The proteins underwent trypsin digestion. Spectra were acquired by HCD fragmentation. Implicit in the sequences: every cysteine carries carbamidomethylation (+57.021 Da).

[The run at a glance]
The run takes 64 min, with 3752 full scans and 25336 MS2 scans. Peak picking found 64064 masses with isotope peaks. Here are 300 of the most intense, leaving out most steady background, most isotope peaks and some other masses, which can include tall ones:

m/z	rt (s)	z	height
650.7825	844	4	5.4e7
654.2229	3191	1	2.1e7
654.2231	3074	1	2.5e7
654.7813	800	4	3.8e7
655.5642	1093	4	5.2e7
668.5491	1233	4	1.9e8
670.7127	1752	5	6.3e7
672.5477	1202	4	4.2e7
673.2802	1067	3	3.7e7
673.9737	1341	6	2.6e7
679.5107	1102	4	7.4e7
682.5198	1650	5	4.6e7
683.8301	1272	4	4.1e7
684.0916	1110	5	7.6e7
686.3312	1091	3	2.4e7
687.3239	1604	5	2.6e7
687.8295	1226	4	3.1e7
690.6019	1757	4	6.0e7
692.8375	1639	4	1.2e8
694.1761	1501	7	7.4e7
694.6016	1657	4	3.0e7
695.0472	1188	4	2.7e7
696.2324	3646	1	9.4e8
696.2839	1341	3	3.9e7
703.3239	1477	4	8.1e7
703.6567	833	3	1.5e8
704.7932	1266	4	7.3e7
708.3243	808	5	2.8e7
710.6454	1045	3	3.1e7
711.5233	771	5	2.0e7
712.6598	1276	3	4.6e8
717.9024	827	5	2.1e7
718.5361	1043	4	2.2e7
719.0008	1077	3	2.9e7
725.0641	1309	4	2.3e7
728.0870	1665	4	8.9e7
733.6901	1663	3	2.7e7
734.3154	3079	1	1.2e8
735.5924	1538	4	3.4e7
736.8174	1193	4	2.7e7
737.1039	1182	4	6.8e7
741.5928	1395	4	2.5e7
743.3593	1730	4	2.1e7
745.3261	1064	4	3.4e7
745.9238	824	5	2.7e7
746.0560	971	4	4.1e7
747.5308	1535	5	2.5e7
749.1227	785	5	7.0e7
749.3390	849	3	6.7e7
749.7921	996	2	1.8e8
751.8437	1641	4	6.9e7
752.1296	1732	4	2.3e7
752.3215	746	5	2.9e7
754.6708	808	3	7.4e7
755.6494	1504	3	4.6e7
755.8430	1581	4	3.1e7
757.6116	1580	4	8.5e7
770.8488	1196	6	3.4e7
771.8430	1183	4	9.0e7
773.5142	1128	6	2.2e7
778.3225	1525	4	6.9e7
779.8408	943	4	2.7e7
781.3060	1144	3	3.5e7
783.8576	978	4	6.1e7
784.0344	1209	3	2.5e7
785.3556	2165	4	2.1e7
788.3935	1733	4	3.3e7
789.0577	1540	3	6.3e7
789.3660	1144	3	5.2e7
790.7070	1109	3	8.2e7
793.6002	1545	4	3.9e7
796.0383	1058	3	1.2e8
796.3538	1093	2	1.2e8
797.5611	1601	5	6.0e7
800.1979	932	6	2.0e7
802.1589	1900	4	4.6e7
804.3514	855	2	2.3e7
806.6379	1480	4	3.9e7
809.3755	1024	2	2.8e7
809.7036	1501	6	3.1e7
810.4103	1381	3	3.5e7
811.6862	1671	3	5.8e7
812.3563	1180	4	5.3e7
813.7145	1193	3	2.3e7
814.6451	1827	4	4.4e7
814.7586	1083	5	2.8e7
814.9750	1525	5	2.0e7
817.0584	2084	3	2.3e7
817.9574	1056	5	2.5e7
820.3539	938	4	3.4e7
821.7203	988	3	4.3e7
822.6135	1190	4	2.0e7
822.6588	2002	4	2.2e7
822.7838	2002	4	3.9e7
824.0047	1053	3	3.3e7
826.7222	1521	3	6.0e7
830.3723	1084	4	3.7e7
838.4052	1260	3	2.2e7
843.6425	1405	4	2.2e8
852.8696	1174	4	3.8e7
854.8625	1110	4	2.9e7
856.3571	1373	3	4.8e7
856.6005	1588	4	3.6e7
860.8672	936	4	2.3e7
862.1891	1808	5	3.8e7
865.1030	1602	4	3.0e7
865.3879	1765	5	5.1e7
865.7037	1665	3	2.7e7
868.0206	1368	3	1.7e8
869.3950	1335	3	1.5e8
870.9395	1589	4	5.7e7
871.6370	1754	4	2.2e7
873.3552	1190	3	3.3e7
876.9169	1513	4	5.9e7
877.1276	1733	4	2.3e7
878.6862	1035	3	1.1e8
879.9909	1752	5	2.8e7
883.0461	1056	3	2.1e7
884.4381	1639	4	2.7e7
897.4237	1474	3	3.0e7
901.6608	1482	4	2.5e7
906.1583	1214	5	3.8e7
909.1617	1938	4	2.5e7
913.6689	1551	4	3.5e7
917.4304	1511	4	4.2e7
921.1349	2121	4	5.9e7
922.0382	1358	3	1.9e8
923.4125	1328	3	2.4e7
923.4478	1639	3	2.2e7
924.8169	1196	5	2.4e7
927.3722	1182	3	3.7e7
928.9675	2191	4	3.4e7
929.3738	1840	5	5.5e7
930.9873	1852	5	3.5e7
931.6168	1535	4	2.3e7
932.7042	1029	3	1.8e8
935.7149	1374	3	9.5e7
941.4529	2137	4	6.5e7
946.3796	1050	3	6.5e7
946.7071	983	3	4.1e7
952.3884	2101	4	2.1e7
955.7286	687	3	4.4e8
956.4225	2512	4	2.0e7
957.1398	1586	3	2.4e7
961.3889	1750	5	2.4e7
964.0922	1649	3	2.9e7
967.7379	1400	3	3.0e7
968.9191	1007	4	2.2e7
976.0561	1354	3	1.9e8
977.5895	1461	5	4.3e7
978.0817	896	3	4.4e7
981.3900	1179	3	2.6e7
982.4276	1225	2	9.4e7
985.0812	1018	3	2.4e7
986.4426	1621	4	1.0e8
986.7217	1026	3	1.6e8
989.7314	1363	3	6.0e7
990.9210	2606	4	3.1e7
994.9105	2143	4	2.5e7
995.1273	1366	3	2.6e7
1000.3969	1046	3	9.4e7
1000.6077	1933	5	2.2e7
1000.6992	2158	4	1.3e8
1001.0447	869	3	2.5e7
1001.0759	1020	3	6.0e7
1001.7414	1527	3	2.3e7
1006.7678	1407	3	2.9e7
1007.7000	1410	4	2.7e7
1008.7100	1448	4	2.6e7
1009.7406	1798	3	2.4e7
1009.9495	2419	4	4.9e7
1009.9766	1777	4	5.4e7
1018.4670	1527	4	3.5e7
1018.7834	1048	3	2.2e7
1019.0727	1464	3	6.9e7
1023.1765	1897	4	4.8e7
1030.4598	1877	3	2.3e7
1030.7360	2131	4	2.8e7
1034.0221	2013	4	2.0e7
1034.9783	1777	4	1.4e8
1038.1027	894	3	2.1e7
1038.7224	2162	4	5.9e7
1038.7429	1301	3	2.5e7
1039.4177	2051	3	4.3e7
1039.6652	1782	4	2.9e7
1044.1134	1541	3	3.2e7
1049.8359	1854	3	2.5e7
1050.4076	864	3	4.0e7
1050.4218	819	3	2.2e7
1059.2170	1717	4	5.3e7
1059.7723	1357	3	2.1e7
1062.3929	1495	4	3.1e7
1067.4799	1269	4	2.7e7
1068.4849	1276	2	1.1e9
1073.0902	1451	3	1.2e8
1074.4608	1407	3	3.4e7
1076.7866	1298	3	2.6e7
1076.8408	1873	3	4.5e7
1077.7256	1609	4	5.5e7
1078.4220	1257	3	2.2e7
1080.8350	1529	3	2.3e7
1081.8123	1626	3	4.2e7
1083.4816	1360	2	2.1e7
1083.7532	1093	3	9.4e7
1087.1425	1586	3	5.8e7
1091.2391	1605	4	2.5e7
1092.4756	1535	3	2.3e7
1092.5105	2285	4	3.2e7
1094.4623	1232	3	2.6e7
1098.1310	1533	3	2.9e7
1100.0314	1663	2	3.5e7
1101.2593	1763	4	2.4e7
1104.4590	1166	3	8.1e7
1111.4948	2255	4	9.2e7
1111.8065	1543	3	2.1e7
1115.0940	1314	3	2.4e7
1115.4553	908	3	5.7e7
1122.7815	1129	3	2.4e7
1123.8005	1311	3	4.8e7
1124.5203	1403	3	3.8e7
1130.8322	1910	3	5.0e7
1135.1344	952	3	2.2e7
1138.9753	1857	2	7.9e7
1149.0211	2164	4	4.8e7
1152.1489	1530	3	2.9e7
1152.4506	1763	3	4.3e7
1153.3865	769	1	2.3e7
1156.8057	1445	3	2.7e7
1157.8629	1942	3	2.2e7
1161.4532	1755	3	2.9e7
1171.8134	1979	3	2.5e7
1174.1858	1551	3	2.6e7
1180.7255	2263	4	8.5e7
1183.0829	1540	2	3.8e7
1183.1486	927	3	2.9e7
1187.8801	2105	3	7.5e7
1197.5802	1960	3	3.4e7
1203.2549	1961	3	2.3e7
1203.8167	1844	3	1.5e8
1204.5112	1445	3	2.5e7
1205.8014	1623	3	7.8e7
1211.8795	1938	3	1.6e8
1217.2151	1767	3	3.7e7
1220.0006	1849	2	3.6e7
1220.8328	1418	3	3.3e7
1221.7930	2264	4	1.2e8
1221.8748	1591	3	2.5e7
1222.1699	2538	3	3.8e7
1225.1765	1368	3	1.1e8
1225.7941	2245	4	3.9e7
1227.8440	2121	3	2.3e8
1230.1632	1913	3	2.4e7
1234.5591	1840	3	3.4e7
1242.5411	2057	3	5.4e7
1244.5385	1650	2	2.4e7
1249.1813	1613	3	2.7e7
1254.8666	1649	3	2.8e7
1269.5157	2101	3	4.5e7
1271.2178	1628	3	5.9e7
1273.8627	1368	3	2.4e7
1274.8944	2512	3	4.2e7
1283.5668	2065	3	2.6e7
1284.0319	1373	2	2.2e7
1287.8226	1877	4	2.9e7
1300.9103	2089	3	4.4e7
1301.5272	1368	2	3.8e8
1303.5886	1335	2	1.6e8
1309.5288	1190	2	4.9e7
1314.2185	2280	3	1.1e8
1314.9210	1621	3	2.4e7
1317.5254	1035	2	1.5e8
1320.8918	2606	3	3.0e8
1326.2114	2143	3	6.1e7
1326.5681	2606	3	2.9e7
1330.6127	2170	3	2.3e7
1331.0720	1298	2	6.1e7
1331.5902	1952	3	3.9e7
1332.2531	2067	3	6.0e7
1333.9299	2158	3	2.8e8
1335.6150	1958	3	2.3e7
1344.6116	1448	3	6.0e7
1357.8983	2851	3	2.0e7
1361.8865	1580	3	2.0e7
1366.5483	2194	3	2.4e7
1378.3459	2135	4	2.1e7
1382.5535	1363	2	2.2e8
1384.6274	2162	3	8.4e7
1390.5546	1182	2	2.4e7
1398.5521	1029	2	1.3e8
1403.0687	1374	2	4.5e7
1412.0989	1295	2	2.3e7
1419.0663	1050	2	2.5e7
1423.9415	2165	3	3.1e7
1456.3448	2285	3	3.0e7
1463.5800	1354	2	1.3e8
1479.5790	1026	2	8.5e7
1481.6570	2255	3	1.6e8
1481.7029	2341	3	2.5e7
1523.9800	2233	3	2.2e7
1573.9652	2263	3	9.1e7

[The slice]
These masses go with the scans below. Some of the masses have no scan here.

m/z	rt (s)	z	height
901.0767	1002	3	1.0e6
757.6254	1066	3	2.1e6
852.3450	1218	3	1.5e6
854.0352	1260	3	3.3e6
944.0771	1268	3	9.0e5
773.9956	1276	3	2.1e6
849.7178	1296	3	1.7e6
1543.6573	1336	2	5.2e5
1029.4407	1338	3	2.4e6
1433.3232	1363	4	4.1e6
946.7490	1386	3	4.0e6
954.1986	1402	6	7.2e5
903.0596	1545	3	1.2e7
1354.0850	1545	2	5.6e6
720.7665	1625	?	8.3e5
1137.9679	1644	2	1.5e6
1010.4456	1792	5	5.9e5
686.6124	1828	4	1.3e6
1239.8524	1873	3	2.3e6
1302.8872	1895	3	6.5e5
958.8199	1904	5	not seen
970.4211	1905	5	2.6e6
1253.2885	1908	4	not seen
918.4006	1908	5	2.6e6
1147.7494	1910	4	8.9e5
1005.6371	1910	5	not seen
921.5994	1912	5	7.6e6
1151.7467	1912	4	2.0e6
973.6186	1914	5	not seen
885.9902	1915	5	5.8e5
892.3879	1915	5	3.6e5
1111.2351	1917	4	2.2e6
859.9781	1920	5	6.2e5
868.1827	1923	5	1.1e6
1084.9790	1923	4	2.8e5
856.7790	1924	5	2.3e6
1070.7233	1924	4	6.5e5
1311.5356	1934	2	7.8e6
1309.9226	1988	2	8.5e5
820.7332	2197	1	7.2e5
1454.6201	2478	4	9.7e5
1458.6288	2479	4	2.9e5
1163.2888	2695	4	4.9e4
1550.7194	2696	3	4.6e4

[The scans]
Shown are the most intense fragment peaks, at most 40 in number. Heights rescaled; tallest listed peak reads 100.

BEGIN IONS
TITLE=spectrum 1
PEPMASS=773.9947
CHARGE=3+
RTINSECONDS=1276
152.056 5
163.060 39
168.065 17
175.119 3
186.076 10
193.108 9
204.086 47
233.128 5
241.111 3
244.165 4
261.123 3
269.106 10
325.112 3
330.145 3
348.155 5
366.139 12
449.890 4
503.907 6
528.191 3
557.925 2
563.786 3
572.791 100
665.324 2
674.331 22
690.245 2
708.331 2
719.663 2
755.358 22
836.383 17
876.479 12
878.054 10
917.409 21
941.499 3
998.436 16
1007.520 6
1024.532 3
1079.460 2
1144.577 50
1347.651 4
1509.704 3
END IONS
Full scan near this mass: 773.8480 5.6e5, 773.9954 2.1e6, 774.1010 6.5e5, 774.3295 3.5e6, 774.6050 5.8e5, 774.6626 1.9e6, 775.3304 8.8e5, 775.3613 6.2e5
Best match: HMSLALN(+1378.48)R, 0.90
Annotated peaks:
175.119: y1 +R
269.106: b2 +HM
241.111: a2
168.065: HexNAc-2H2O oxonium
186.076: HexNAc-H2O oxonium
204.086: HexNAc oxonium
366.139: HexHexNAc oxonium
449.890: Y2^3+
503.907: Y3^3+
528.191: Hex2HexNAc oxonium
557.925: Y4^3+
572.791: Y1^2+
674.331: Y2^2+
755.358: Y3^2+
836.383: Y4^2+
917.409: Y5^2+
941.499: Y0
1144.577: Y1
1347.651: Y2
1509.704: Y3

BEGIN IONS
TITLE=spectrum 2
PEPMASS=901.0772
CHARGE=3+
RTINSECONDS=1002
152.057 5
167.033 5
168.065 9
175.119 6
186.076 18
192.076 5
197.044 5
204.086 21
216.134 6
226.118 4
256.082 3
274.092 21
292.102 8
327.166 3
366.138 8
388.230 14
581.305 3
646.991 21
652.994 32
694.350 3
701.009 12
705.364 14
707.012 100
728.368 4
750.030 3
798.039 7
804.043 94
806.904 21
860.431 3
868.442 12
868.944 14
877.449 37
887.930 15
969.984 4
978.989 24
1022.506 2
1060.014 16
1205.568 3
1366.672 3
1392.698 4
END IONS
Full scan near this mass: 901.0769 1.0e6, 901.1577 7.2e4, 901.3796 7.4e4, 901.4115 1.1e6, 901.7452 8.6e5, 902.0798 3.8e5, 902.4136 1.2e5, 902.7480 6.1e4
Best match: none found

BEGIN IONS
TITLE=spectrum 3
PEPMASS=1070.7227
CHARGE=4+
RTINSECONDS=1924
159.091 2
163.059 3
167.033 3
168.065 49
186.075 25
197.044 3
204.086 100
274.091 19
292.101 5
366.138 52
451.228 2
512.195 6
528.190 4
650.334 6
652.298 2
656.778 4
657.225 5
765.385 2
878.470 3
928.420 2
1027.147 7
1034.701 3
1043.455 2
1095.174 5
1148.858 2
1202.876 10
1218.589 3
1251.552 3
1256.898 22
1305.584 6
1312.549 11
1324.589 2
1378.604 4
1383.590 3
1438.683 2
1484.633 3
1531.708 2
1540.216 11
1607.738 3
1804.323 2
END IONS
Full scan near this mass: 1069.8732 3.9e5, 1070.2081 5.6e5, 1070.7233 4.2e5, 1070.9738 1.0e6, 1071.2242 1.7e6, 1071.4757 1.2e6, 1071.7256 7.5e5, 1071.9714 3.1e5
Best match: AEIHGGSLINLTWTAPGDDYDHGTAHK carrying about 1404 Da of N-glycan of unsettled composition, 0.90
Annotated peaks:
650.334: y6
928.420: y8 +YD
1043.455: y9 +D
1312.549: y12 +PGD
656.778: y12^2+
1383.590: y13 +A
1484.633: y14 +T
451.228: b4
652.298: b7 +GGS
765.385: b8 +L
878.470: b9 +I
168.065: HexNAc-2H2O oxonium
186.075: HexNAc-H2O oxonium
204.086: HexNAc oxonium
366.138: HexHexNAc oxonium
512.195: HexHexNAcFuc oxonium
528.190: Hex2HexNAc oxonium
1027.147: Y1^3+
1148.858: Y3^3+
1202.876: Y4^3+
1256.898: Y5^3+
1438.683: Y0^2+
1540.216: Y1^2+
159.091: imm(W)

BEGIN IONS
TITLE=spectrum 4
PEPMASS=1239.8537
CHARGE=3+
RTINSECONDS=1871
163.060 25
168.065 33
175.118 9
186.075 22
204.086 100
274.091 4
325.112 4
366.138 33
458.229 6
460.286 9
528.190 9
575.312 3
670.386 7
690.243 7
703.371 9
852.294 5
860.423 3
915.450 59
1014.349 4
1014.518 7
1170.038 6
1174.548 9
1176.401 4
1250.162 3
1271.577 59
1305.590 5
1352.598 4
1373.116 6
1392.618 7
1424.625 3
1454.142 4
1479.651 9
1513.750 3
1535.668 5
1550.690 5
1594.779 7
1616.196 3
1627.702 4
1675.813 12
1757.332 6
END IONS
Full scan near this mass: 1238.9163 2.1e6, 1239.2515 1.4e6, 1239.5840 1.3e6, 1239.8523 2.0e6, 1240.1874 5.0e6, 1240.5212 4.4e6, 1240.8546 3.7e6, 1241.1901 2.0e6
Best match: GLTFQQNASSMCVPDQDTAIR, glycosylated (about 1378 Da of glycan, composition uncertain), 0.90
Annotated peaks:
175.118: y1 +R
460.286: y4 +TAI
575.312: y5 +D
703.371: y6 +Q
915.450: y8 +PD
458.229: y8^2+
1014.518: y9 +V
1174.548: y10 +C
1305.590: y11 +M
1392.618: y12 +S
1479.651: y13 +S
1550.690: y14 +A
860.423: b8
1424.625: b13
168.065: HexNAc-2H2O oxonium
186.075: HexNAc-H2O oxonium
204.086: HexNAc oxonium
366.138: HexHexNAc oxonium
528.190: Hex2HexNAc oxonium
1170.038: Y0^2+
1271.577: Y1^2+
1373.116: Y2^2+
1454.142: Y3^2+
1616.196: Y5^2+

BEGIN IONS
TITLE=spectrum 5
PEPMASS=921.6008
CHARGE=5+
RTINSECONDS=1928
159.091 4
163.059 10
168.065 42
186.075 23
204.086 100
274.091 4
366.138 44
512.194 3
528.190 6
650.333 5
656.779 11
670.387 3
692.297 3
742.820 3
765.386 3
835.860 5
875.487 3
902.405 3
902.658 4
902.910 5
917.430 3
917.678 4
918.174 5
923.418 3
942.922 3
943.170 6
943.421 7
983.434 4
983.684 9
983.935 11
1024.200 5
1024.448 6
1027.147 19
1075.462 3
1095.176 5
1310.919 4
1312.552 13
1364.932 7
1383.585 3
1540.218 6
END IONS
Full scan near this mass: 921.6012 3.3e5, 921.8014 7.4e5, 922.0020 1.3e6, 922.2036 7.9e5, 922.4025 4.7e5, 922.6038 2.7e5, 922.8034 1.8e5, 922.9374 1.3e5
Best match: AEIHGGSLINLTWTAPGDDYDHGTAHK, glycosylated (about 1728 Da of glycan, composition uncertain), 0.90
Annotated peaks:
650.333: y6
1312.552: y12
656.779: y12^2+
1383.585: y13 +A
692.297: y13^2+
742.820: y14^2+ +T
835.860: y15^2+ +W
942.922: y17^2+ +LT
765.386: b8
168.065: HexNAc-2H2O oxonium
186.075: HexNAc-H2O oxonium
204.086: HexNAc oxonium
366.138: HexHexNAc oxonium
512.194: HexHexNAcFuc oxonium
528.190: Hex2HexNAc oxonium
902.405: Y4^4+
1027.147: Y1^3+
1540.218: Y1^2+
159.091: imm(W)
902.658: Y4^4+ 13C
902.910: Y4^4+ 13C2
943.421: y17^2+ 13C

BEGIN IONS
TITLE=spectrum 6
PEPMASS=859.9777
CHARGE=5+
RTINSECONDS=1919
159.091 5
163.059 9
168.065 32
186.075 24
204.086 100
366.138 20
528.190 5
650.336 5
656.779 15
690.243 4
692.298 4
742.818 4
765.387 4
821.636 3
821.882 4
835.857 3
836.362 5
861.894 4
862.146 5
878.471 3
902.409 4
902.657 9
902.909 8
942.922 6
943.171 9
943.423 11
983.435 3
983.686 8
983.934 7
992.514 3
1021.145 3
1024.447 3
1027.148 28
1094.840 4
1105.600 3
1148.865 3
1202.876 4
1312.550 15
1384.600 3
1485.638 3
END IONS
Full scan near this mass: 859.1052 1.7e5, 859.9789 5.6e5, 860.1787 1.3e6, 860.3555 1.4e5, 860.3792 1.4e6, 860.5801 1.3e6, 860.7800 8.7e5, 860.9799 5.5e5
Best match: AEIHGGSLIN(+1419.50)LTWTAPGDDYDHGTAHK, 0.90
Annotated peaks:
650.336: y6
1312.550: y12
656.779: y12^2+
692.298: y13^2+ +A
742.818: y14^2+ +T
835.857: y15^2+ +W
942.922: y17^2+ +LT
765.387: b8
878.471: b9 +I
992.514: b10 +N
1105.600: b11 +L
168.065: HexNAc-2H2O oxonium
186.075: HexNAc-H2O oxonium
204.086: HexNAc oxonium
366.138: HexHexNAc oxonium
528.190: Hex2HexNAc oxonium
861.894: Y3^4+
902.409: Y4^4+
1027.148: Y1^3+
1094.840: Y2^3+
1148.865: Y3^3+
1202.876: Y4^3+
159.091: imm(W)
836.362: y15^2+ 13C
862.146: Y3^4+ 13C
902.657: Y4^4+ 13C
902.909: Y4^4+ 13C2
943.423: y17^2+ 13C

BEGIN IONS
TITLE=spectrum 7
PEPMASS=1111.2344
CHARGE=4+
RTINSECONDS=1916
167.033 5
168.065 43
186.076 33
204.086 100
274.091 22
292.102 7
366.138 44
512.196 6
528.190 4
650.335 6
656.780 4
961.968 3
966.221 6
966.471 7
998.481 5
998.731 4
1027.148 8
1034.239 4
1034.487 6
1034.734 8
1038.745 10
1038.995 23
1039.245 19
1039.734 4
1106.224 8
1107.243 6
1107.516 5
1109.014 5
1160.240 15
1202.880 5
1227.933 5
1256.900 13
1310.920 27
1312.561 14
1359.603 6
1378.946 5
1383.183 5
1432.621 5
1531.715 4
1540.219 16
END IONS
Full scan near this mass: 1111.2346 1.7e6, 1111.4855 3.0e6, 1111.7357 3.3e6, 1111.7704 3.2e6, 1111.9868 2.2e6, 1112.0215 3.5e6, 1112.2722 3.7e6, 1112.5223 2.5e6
Best match: unassigned

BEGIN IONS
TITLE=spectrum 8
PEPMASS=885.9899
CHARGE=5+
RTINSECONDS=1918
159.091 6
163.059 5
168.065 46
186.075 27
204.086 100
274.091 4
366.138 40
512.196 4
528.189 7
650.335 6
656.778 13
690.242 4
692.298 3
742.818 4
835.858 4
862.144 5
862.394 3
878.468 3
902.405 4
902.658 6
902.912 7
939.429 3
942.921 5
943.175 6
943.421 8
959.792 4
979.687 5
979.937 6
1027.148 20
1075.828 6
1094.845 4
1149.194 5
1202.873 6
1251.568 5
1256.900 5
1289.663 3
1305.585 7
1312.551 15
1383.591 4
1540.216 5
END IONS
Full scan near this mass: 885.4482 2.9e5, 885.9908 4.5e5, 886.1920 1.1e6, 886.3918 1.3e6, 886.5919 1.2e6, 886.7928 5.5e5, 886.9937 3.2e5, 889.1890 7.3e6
Best match: AEIHGGSLINLTWTAPGDDYDHGTAHK plus an N-glycan near 1550 Da; its composition is open, 0.90
Annotated peaks:
650.335: y6
1312.551: y12
656.778: y12^2+
1383.591: y13 +A
692.298: y13^2+
742.818: y14^2+ +T
835.858: y15^2+ +W
942.921: y17^2+ +LT
878.468: b9
168.065: HexNAc-2H2O oxonium
186.075: HexNAc-H2O oxonium
204.086: HexNAc oxonium
366.138: HexHexNAc oxonium
512.196: HexHexNAcFuc oxonium
528.189: Hex2HexNAc oxonium
902.405: Y4^4+
1027.148: Y1^3+
1075.828: Y1+Fuc^3+
1094.845: Y2^3+
1202.873: Y4^3+
1256.900: Y5^3+
1540.216: Y1^2+
159.091: imm(W)
902.658: Y4^4+ 13C
902.912: Y4^4+ 13C2
943.421: y17^2+ 13C

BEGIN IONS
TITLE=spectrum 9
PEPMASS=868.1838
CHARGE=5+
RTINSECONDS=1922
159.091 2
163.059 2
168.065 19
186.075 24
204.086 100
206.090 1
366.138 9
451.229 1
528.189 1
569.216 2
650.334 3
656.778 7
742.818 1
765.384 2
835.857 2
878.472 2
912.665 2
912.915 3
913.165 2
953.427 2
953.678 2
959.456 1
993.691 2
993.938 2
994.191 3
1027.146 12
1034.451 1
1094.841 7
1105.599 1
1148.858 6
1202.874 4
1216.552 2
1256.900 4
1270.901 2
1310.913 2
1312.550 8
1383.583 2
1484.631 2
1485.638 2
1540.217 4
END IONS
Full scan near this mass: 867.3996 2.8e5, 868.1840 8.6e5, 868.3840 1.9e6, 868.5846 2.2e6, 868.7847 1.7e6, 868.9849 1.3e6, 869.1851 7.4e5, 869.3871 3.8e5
Best match: AEIHGGSLIN(+1460.53)LTWTAPGDDYDHGTAHK, 0.90
Annotated peaks:
650.334: y6
1312.550: y12
656.778: y12^2+
1383.583: y13 +A
1484.631: y14 +T
742.818: y14^2+
835.857: y15^2+ +W
451.229: b4
765.384: b8
878.472: b9 +I
1105.599: b11 +NL
168.065: HexNAc-2H2O oxonium
186.075: HexNAc-H2O oxonium
204.086: HexNAc oxonium
366.138: HexHexNAc oxonium
528.189: Hex2HexNAc oxonium
959.456: Y0^3+
1027.146: Y1^3+
1094.841: Y2^3+
1148.858: Y3^3+
1202.874: Y4^3+
1256.900: Y5^3+
1540.217: Y1^2+
159.091: imm(W)
1485.638: y14 13C

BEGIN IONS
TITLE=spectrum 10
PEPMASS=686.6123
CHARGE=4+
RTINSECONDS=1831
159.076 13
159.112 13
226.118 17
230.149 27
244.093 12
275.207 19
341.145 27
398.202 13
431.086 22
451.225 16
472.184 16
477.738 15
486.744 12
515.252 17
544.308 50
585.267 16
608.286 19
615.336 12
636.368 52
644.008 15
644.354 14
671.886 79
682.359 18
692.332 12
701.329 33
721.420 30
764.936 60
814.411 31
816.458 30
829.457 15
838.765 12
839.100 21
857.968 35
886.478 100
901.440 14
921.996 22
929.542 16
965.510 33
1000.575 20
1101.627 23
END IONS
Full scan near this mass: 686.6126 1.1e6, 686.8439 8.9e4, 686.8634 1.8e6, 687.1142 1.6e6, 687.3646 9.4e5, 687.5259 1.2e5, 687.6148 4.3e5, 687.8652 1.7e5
Best match: TKPQDMISAGGESVAGITAISGKPGDKK, 0.99
Annotated peaks:
275.207: y2 +KK
544.308: y5 +PGD
816.458: y8 +SGK
929.542: y9 +I
1000.575: y10 +A
1101.627: y11 +T
636.368: y13^2+ +GI
671.886: y14^2+ +A
721.420: y15^2+ +V
764.936: y16^2+ +S
829.457: y17^2+ +E
857.968: y18^2+ +G
886.478: y19^2+ +G
921.996: y20^2+ +A
965.510: y21^2+ +S
644.008: y21^3+
838.765: y26^3+
230.149: b2 +TK
701.329: b6
814.411: b7 +I
901.440: b8 +S
451.225: b8^2+
486.744: b9^2+ +A
515.252: b10^2+ +G
608.286: b12^2+ +GE
477.738: b9-H2O^2+
692.332: b14-H2O^2+
682.359: p-NH3^4+
159.076: internal-SA
226.118: internal-PQ
244.093: internal-QD
341.145: internal-PQD
398.202: internal-KPGD
472.184: internal-PQDM
585.267: internal-PQDMI
839.100: y26^3+ 13C

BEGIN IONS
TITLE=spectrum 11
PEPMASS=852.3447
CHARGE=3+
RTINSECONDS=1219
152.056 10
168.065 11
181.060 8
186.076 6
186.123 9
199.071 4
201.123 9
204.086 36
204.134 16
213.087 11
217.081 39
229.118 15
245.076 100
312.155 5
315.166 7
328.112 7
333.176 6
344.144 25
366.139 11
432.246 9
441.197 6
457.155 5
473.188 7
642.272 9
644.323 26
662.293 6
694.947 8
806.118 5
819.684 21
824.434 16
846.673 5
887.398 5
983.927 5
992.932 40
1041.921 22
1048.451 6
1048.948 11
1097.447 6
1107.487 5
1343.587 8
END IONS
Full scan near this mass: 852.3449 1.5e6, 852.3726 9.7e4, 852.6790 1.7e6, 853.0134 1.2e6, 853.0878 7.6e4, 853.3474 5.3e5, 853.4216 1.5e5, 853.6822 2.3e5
Best match: DEVEPDDEGKS(+79.97)DEEEKPDVEGK, 0.90
Annotated peaks:
204.134: y2 +GK
333.176: y3 +E
432.246: y4 +V
644.323: y6 +PD
1041.921: y18^2+
245.076: b2 +DE
344.144: b3 +V
473.188: b4 +E
186.123: y2-H2O
315.166: y3-H2O
1343.587: y12-H3PO4
992.932: y18-H3PO4^2+
217.081: a2
819.684: p-H3PO4^3+
846.673: p-NH3^3+
201.123: internal-EV-CO
213.087: internal-PD
229.118: internal-EV
312.155: internal-PDV
328.112: internal-PDD
441.197: internal-VEPD
457.155: internal-EPDD
642.272: internal-PDDEGK

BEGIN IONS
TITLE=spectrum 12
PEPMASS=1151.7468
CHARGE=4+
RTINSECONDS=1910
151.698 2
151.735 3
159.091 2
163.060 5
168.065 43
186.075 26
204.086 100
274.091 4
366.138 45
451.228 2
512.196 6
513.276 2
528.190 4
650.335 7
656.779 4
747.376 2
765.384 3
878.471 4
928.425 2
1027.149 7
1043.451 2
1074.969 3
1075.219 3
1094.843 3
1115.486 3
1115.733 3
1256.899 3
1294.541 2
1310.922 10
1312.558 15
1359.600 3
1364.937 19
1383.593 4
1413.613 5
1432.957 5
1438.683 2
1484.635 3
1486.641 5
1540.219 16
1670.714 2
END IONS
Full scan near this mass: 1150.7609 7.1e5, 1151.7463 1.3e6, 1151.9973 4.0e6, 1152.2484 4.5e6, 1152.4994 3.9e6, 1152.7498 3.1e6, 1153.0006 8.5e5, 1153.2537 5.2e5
Best match: AEIHGGSLINLTWTAPGDDYDHGTAHK, glycosylated (about 1728 Da of glycan, composition uncertain), 0.90
Annotated peaks:
513.276: y5
650.335: y6 +H
928.425: y8 +YD
1043.451: y9 +D
1312.558: y12 +PGD
656.779: y12^2+
1383.593: y13 +A
1484.635: y14 +T
1670.714: y15 +W
451.228: b4
765.384: b8
878.471: b9 +I
1294.541: y12-H2O
747.376: b8-H2O
168.065: HexNAc-2H2O oxonium
186.075: HexNAc-H2O oxonium
204.086: HexNAc oxonium
366.138: HexHexNAc oxonium
512.196: HexHexNAcFuc oxonium
528.190: Hex2HexNAc oxonium
1027.149: Y1^3+
1094.843: Y2^3+
1256.899: Y5^3+
1438.683: Y0^2+
1540.219: Y1^2+
159.091: imm(W)

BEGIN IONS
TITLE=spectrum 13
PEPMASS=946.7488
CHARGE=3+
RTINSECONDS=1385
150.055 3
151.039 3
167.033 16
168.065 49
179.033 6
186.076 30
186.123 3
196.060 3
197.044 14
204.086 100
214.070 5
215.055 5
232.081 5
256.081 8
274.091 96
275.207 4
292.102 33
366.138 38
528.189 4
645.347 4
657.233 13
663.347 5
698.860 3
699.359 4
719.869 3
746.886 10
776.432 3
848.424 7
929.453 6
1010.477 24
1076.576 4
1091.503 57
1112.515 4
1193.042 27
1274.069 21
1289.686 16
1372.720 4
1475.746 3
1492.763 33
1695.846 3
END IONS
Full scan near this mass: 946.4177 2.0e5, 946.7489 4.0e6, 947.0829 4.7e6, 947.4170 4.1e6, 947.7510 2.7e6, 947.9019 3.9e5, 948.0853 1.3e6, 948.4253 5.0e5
Best match: N(+1548.54)VTAQICIDKK, 0.90
Annotated peaks:
275.207: y2 +KK
663.347: y5 +CID
776.432: y6 +I
1076.576: y9 +TAQ
645.347: y5-H2O
186.123: a2
168.065: HexNAc-2H2O oxonium
186.076: HexNAc-H2O oxonium
204.086: HexNAc oxonium
274.091: NeuAc-H2O oxonium
292.102: NeuAc oxonium
366.138: HexHexNAc oxonium
528.189: Hex2HexNAc oxonium
657.233: HexHexNAcNeuAc oxonium
746.886: Y1^2+
848.424: Y2^2+
929.453: Y3^2+
1010.477: Y4^2+
1091.503: Y5^2+
1289.686: Y0
1492.763: Y1
1695.846: Y2

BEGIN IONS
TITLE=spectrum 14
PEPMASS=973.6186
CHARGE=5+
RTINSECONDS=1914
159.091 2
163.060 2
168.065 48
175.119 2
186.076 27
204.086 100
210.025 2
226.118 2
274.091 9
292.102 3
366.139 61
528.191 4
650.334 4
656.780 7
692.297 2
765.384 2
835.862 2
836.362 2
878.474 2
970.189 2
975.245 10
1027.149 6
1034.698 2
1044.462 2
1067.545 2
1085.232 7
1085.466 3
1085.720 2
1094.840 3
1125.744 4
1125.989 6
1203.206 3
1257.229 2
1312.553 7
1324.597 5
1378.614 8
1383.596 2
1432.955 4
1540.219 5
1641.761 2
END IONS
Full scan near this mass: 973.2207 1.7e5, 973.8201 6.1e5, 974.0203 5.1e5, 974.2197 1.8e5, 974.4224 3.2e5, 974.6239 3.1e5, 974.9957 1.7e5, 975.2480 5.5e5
Best match: AEIHGGSLINLTWTAPGDDYDHGTAHK carrying about 1988 Da of N-glycan of unsettled composition, 0.90
Annotated peaks:
650.334: y6
1312.553: y12
656.780: y12^2+
1383.596: y13 +A
692.297: y13^2+
835.862: y15^2+ +WT
226.118: b4^2+
765.384: b8
878.474: b9 +I
168.065: HexNAc-2H2O oxonium
186.076: HexNAc-H2O oxonium
204.086: HexNAc oxonium
366.139: HexHexNAc oxonium
528.191: Hex2HexNAc oxonium
1027.149: Y1^3+
1094.840: Y2^3+
1540.219: Y1^2+
1641.761: Y2^2+
159.091: imm(W)
836.362: y15^2+ 13C

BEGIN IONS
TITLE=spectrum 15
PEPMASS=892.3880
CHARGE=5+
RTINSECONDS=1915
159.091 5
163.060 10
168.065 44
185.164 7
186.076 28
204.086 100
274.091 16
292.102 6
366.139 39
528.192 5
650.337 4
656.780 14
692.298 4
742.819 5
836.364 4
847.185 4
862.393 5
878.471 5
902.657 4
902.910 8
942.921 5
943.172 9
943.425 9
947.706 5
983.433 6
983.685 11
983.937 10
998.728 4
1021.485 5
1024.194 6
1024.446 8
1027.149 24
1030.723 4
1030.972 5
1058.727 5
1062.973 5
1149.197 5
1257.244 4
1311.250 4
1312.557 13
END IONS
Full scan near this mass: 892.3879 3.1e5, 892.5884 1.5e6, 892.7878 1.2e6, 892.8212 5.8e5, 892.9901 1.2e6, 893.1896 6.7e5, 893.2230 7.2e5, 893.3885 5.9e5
Best match: unidentified

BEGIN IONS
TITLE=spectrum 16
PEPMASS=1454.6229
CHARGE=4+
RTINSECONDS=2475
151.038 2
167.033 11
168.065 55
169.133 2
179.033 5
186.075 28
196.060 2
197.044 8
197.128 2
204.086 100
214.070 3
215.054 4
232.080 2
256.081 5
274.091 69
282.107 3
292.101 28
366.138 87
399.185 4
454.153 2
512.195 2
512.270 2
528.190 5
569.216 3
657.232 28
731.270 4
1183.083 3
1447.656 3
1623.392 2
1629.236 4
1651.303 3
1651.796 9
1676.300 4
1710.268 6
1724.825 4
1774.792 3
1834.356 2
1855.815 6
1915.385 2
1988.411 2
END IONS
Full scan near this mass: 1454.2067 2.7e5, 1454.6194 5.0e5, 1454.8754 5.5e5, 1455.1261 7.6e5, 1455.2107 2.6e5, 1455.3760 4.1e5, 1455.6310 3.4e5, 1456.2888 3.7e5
Best match: no confident match

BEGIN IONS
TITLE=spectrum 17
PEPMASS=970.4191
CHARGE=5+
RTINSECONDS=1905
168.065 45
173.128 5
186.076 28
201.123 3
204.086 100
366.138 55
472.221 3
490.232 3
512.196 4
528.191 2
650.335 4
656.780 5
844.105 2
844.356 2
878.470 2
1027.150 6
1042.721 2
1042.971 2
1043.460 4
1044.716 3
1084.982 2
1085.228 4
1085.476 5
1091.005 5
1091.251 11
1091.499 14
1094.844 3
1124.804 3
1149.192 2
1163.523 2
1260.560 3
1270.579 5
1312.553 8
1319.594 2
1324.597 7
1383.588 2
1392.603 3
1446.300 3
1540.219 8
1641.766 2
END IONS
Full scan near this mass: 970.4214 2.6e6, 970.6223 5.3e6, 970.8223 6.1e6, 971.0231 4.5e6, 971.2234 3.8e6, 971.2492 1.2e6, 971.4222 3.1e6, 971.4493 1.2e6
Best match: unidentified

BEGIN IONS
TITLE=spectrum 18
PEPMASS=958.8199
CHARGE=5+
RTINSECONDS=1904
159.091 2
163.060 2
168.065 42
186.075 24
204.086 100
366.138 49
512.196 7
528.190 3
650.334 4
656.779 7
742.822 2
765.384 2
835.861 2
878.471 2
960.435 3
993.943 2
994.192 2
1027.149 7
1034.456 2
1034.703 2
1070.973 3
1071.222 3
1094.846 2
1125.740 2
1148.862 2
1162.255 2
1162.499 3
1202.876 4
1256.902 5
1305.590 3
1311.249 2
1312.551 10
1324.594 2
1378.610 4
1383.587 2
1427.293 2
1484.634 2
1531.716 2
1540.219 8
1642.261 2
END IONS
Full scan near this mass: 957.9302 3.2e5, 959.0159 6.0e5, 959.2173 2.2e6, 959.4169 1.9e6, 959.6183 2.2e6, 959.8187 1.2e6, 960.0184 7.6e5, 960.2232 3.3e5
Best match: AEIHGGSLINLTWTAPGDDYDHGTAHK, glycosylated (about 1914 Da of glycan, composition uncertain), 0.90
Annotated peaks:
650.334: y6
1312.551: y12
656.779: y12^2+
1383.587: y13 +A
1484.634: y14 +T
742.822: y14^2+
835.861: y15^2+ +W
765.384: b8
878.471: b9 +I
168.065: HexNAc-2H2O oxonium
186.075: HexNAc-H2O oxonium
204.086: HexNAc oxonium
366.138: HexHexNAc oxonium
528.190: Hex2HexNAc oxonium
1027.149: Y1^3+
1094.846: Y2^3+
1148.862: Y3^3+
1202.876: Y4^3+
1256.902: Y5^3+
1540.219: Y1^2+
159.091: imm(W)

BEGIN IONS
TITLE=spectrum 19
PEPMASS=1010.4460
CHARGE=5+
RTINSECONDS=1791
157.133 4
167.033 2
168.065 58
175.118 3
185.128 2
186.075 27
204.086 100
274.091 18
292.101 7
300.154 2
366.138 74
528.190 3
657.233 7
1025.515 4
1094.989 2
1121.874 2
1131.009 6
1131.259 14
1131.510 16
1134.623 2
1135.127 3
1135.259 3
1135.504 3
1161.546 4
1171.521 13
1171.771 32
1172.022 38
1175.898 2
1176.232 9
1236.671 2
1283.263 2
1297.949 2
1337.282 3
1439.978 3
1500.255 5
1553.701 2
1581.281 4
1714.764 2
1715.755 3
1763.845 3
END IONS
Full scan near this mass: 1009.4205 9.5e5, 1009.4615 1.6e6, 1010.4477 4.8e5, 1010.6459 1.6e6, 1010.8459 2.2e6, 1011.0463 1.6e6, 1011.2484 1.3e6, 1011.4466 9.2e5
Best match: no reliable match

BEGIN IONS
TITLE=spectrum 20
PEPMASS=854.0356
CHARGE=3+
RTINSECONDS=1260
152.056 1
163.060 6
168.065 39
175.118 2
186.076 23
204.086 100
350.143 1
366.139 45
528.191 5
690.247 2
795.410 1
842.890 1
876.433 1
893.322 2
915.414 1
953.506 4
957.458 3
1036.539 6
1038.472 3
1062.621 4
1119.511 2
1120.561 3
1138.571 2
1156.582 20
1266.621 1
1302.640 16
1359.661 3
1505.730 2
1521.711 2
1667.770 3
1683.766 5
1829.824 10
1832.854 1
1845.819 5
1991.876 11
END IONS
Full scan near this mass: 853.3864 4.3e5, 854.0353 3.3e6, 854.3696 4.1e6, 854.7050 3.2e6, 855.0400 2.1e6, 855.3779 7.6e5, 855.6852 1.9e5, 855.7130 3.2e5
Best match: no peptide assigned

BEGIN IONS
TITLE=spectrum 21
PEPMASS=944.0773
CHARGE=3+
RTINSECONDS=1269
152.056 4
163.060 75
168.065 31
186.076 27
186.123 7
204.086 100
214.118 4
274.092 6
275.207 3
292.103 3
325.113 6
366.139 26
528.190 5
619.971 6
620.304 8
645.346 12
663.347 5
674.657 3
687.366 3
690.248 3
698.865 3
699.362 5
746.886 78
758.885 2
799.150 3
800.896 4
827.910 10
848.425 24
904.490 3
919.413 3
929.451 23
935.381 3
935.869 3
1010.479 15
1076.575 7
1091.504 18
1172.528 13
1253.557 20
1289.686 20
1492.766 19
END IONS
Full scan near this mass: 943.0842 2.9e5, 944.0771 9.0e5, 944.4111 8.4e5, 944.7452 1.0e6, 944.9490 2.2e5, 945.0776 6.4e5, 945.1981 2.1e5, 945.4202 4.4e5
Best match: NVTAQICIDKK plus an N-glycan near 1541 Da; its composition is open, 0.90
Annotated peaks:
275.207: y2 +KK
663.347: y5 +CID
904.490: y7 +QI
1076.575: y9 +TA
214.118: b2 +NV
186.123: a2
168.065: HexNAc-2H2O oxonium
186.076: HexNAc-H2O oxonium
204.086: HexNAc oxonium
366.139: HexHexNAc oxonium
528.190: Hex2HexNAc oxonium
619.971: Y3^3+
746.886: Y1^2+
848.425: Y2^2+
929.451: Y3^2+
1010.479: Y4^2+
1091.504: Y5^2+
1289.686: Y0
1492.766: Y1
620.304: Y3^3+ 13C

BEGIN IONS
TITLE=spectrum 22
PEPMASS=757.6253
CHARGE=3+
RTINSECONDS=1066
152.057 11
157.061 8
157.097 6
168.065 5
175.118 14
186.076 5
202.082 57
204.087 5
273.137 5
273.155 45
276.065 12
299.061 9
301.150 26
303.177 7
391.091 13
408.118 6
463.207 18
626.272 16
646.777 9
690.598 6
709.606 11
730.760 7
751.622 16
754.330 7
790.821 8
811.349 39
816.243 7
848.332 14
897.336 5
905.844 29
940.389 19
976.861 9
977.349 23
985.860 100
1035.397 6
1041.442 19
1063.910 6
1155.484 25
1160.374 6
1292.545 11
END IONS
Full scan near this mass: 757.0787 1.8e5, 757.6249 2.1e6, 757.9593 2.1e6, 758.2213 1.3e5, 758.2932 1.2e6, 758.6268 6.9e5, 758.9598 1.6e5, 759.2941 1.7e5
Best match: SGGVCDDCQHNTEGQYCQR, 0.99
Annotated peaks:
175.118: y1 +R
303.177: y2 +Q
463.207: y3 +C
626.272: y4 +Y
754.330: y5 +Q
811.349: y6 +G
940.389: y7 +E
1041.442: y8 +T
1155.484: y9 +N
1292.545: y10 +H
646.777: y10^2+
790.821: y12^2+ +CQ
848.332: y13^2+ +D
905.844: y14^2+ +D
985.860: y15^2+ +C
1035.397: y16^2+ +V
690.598: y16^3+
1063.910: y17^2+ +G
709.606: y17^3+
202.082: b3 +SGG
301.150: b4 +V
730.760: b13^2+
897.336: y14-NH3^2+
976.861: y15-H2O^2+
977.349: y15-NH3^2+
273.155: a4
751.622: p-H2O^3+
157.097: internal-GV
276.065: internal-CD
391.091: internal-CDD

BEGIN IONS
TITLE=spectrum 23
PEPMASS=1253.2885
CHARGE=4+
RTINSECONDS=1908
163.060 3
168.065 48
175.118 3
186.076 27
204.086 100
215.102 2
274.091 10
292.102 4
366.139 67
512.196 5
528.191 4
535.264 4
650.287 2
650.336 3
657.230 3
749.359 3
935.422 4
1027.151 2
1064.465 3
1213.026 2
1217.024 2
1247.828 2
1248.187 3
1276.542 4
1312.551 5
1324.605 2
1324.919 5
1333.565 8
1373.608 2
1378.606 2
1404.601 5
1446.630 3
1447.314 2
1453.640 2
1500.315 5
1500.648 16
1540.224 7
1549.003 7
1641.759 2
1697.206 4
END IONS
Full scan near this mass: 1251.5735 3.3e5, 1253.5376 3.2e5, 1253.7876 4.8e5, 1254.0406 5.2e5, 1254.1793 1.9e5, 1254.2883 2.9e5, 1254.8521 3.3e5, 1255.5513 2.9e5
Best match: no peptide assigned

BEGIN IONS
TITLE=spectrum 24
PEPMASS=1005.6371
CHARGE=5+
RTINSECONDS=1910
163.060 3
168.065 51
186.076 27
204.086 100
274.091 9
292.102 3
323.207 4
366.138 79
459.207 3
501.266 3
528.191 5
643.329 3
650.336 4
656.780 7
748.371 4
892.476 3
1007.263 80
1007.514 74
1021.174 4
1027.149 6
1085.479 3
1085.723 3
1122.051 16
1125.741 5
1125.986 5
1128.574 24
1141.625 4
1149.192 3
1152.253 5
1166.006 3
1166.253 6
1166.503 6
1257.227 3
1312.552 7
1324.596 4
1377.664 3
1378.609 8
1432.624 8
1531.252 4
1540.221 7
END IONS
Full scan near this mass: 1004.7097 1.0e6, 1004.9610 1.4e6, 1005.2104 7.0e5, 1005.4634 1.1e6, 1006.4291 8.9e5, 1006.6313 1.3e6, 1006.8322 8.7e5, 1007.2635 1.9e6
Best match: unassigned

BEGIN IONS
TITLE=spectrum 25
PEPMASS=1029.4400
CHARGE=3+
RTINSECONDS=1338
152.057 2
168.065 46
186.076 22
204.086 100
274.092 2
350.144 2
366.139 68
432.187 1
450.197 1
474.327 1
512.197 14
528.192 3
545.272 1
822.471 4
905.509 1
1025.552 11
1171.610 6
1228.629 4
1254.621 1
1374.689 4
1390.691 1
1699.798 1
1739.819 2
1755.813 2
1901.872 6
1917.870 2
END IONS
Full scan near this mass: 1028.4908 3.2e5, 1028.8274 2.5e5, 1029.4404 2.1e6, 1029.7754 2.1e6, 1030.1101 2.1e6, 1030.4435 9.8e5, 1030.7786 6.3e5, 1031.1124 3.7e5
Best match: ANYTILK with an N-glycan of about 2264 Da, composition not settled, 0.90
Annotated peaks:
474.327: y4
450.197: b4
432.187: b4-H2O
545.272: b5-H2O
168.065: HexNAc-2H2O oxonium
186.076: HexNAc-H2O oxonium
204.086: HexNAc oxonium
366.139: HexHexNAc oxonium
512.197: HexHexNAcFuc oxonium
528.192: Hex2HexNAc oxonium
822.471: Y0
1025.552: Y1
1171.610: Y1+Fuc
1228.629: Y2
1374.689: Y2+Fuc
1390.691: Y3

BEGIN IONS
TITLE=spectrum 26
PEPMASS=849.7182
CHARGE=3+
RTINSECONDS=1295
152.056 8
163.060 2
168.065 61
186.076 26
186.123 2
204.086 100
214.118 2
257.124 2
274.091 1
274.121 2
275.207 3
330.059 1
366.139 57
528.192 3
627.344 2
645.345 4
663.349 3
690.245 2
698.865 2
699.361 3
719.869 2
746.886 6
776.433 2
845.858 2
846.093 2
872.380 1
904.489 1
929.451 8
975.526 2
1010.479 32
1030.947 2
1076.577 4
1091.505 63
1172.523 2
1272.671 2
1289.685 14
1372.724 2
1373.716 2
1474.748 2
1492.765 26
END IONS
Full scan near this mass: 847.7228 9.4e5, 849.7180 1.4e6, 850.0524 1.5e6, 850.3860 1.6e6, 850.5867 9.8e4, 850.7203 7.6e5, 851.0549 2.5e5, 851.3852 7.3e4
Best match: N(+1257.45)VTAQICIDKK, 0.90
Annotated peaks:
275.207: y2 +KK
663.349: y5 +CID
776.433: y6 +I
904.489: y7 +Q
975.526: y8 +A
1076.577: y9 +T
214.118: b2 +NV
627.344: b6
186.123: a2
168.065: HexNAc-2H2O oxonium
186.076: HexNAc-H2O oxonium
204.086: HexNAc oxonium
366.139: HexHexNAc oxonium
528.192: Hex2HexNAc oxonium
746.886: Y1^2+
929.451: Y3^2+
1010.479: Y4^2+
1091.505: Y5^2+
1289.685: Y0
1492.765: Y1
274.121: internal-IC

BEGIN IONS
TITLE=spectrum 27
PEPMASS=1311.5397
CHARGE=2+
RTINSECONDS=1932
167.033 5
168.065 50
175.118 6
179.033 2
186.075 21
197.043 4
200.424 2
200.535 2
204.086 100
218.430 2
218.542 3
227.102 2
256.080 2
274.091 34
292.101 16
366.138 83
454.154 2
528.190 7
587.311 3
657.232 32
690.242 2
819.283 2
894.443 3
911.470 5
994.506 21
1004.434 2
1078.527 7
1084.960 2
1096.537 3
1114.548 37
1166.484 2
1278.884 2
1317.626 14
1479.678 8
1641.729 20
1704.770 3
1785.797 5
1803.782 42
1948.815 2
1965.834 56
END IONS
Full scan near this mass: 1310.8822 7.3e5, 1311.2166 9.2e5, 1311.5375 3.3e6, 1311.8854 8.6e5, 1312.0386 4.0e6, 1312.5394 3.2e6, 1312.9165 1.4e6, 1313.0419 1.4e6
Best match: none found

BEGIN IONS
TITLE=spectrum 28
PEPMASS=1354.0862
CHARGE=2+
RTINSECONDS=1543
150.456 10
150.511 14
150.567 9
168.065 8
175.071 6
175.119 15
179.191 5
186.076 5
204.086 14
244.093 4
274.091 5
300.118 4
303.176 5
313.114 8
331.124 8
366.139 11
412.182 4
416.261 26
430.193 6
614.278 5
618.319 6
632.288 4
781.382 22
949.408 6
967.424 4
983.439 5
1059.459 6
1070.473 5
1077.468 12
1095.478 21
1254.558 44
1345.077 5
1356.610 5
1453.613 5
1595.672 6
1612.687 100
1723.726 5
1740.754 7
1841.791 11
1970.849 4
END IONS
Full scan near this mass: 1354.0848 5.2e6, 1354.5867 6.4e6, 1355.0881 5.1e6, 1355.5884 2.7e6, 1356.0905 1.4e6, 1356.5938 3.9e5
Best match: SSSSVTTSETQPCTPSSSDYSDLQR, 0.99
Annotated peaks:
175.119: y1 +R
303.176: y2 +Q
416.261: y3 +L
618.319: y5 +SD
781.382: y6 +Y
983.439: y8 +SD
1070.473: y9 +S
1254.558: y11 +PS
1612.687: y14 +PCT
1740.754: y15 +Q
1841.791: y16 +T
1970.849: y17 +E
175.071: b2 +SS
967.424: b10
1095.478: b11 +Q
1453.613: b14 +PCT
1595.672: y14-NH3
1723.726: y15-NH3
244.093: b3-H2O
331.124: b4-H2O
430.193: b5-H2O
632.288: b7-H2O
949.408: b10-H2O
1077.468: b11-H2O
1345.077: p-H2O^2+

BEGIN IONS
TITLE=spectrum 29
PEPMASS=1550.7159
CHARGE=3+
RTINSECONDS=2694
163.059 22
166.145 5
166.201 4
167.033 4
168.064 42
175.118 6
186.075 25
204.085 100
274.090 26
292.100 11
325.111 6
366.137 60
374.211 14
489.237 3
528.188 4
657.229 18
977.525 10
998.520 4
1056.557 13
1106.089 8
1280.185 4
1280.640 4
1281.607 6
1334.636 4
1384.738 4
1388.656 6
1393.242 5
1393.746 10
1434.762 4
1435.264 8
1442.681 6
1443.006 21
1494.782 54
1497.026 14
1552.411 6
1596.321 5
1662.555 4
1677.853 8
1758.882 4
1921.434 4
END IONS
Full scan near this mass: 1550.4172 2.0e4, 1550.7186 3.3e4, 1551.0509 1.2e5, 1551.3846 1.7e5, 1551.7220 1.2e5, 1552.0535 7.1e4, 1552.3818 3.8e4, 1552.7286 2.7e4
Best match: LNFSLVGTPLSAFGNLRPVLAEDAQR, glycosylated (about 1865 Da of glycan, composition uncertain), 0.90
Annotated peaks:
175.118: y1 +R
374.211: y3 +AQ
489.237: y4 +D
998.520: y9
977.525: y18^2+
1056.557: y20^2+ +GT
1106.089: y21^2+ +V
168.064: HexNAc-2H2O oxonium
186.075: HexNAc-H2O oxonium
204.085: HexNAc oxonium
366.137: HexHexNAc oxonium
528.188: Hex2HexNAc oxonium
1393.242: Y0^2+
1494.782: Y1^2+
1596.321: Y2^2+
1393.746: Y0^2+ 13C

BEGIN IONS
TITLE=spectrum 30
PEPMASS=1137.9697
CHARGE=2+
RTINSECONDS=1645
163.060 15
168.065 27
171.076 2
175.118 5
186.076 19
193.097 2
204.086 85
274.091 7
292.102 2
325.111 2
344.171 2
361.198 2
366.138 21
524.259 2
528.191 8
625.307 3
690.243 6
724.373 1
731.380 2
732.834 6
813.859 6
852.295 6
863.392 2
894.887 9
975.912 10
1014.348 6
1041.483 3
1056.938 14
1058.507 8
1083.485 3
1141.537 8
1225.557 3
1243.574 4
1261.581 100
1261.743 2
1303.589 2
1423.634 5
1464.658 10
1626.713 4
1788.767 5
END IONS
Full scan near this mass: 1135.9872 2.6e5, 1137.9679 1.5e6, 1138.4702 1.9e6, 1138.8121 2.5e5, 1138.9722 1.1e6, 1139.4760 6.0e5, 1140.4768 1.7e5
Best match: GYNVTYWR with an N-glycan of about 1216 Da, composition not settled, 0.90
Annotated peaks:
175.118: y1 +R
361.198: y2 +W
524.259: y3 +Y
625.307: y4 +T
724.373: y5 +V
344.171: y2-NH3
193.097: a2
168.065: HexNAc-2H2O oxonium
186.076: HexNAc-H2O oxonium
204.086: HexNAc oxonium
366.138: HexHexNAc oxonium
528.191: Hex2HexNAc oxonium
732.834: Y2^2+
813.859: Y3^2+
894.887: Y4^2+
975.912: Y5^2+
1058.507: Y0
1261.581: Y1
1464.658: Y2
1626.713: Y3
1788.767: Y4

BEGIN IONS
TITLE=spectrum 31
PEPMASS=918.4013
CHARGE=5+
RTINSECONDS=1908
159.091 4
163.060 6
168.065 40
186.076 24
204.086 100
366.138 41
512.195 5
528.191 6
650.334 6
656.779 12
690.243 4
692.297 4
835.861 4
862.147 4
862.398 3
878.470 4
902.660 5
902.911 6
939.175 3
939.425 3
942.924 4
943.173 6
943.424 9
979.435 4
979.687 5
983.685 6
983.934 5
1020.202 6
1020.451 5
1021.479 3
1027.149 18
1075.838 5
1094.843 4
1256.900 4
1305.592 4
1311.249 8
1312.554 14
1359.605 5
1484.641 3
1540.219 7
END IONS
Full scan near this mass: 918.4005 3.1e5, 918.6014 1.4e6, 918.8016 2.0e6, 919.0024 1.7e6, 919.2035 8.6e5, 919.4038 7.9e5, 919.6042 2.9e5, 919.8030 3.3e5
Best match: AEIHGGSLINLTWTAPGDDYDHGTAHK with an N-glycan of about 1712 Da, composition not settled, 0.90
Annotated peaks:
650.334: y6
1312.554: y12
656.779: y12^2+
692.297: y13^2+ +A
1484.641: y14 +T
835.861: y15^2+ +W
942.924: y17^2+ +LT
878.470: b9
168.065: HexNAc-2H2O oxonium
186.076: HexNAc-H2O oxonium
204.086: HexNAc oxonium
366.138: HexHexNAc oxonium
512.195: HexHexNAcFuc oxonium
528.191: Hex2HexNAc oxonium
1027.149: Y1^3+
1075.838: Y1+Fuc^3+
1094.843: Y2^3+
1256.900: Y5^3+
1540.219: Y1^2+
159.091: imm(W)
943.424: y17^2+ 13C

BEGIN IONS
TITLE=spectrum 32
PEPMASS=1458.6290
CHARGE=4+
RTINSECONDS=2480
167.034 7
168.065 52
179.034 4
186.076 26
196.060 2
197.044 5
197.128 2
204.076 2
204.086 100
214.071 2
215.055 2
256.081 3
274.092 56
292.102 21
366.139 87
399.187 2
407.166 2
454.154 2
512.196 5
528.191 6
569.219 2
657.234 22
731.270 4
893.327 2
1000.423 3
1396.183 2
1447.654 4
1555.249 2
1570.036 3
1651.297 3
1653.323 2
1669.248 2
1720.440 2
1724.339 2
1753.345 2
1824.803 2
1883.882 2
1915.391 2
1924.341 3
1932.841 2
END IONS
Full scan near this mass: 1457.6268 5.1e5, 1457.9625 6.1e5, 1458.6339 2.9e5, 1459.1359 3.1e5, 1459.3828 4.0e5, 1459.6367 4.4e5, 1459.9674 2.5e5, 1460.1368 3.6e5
Best match: unknown

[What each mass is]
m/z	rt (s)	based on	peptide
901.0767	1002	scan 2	unknown
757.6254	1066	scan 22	SGGVCDDCQHNTEGQYCQR
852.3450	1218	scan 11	DEVEPDDEGKS(+79.97)DEEEKPDVEGK
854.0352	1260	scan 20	unknown
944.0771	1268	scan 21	NVTAQICIDKK, glycosylated (about 1541 Da of glycan, composition uncertain)
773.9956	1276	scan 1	HMSLALN(+1378.48)R
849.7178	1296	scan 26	N(+1257.45)VTAQICIDKK
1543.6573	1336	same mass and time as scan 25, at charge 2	ANYTILK with an N-glycan of about 2264 Da, composition not settled
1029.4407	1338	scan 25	ANYTILK, glycosylated (about 2264 Da of glycan, composition uncertain)
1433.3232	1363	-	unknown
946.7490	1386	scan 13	N(+1548.54)VTAQICIDKK
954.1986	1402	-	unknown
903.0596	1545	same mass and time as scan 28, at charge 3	SSSSVTTSETQPCTPSSSDYSDLQR
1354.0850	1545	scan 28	SSSSVTTSETQPCTPSSSDYSDLQR
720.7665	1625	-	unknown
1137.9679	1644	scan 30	GYNVTYWR carrying about 1216 Da of N-glycan of unsettled composition
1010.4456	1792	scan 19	unknown
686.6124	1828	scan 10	TKPQDMISAGGESVAGITAISGKPGDKK
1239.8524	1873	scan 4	GLTFQQNASSMCVPDQDTAIR carrying about 1378 Da of N-glycan of unsettled composition
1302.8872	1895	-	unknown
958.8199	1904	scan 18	AEIHGGSLINLTWTAPGDDYDHGTAHK, glycosylated (about 1914 Da of glycan, composition uncertain)
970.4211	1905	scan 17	unknown
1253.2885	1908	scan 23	unknown
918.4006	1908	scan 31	AEIHGGSLINLTWTAPGDDYDHGTAHK carrying about 1712 Da of N-glycan of unsettled composition
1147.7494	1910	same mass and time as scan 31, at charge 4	AEIHGGSLINLTWTAPGDDYDHGTAHK carrying about 1712 Da of N-glycan of unsettled composition
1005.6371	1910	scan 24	unknown
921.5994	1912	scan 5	AEIHGGSLINLTWTAPGDDYDHGTAHK plus an N-glycan near 1728 Da; its composition is open
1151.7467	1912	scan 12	AEIHGGSLINLTWTAPGDDYDHGTAHK with an N-glycan of about 1728 Da, composition not settled
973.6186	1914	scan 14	AEIHGGSLINLTWTAPGDDYDHGTAHK, glycosylated (about 1988 Da of glycan, composition uncertain)
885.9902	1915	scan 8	AEIHGGSLINLTWTAPGDDYDHGTAHK with an N-glycan of about 1550 Da, composition not settled
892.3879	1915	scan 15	unknown
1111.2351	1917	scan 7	unknown
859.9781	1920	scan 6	AEIHGGSLIN(+1419.50)LTWTAPGDDYDHGTAHK
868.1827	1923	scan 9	AEIHGGSLIN(+1460.53)LTWTAPGDDYDHGTAHK
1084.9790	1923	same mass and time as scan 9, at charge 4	AEIHGGSLIN(+1460.53)LTWTAPGDDYDHGTAHK
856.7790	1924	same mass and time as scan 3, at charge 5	AEIHGGSLINLTWTAPGDDYDHGTAHK, glycosylated (about 1404 Da of glycan, composition uncertain)
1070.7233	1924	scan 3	AEIHGGSLINLTWTAPGDDYDHGTAHK plus an N-glycan near 1404 Da; its composition is open
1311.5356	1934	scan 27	unknown
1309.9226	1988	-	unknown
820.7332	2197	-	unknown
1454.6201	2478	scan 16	unknown
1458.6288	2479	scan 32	unknown
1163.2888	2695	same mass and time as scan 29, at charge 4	LNFSLVGTPLSAFGNLRPVLAEDAQR with an N-glycan of about 1865 Da, composition not settled
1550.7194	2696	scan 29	LNFSLVGTPLSAFGNLRPVLAEDAQR with an N-glycan of about 1865 Da, composition not settled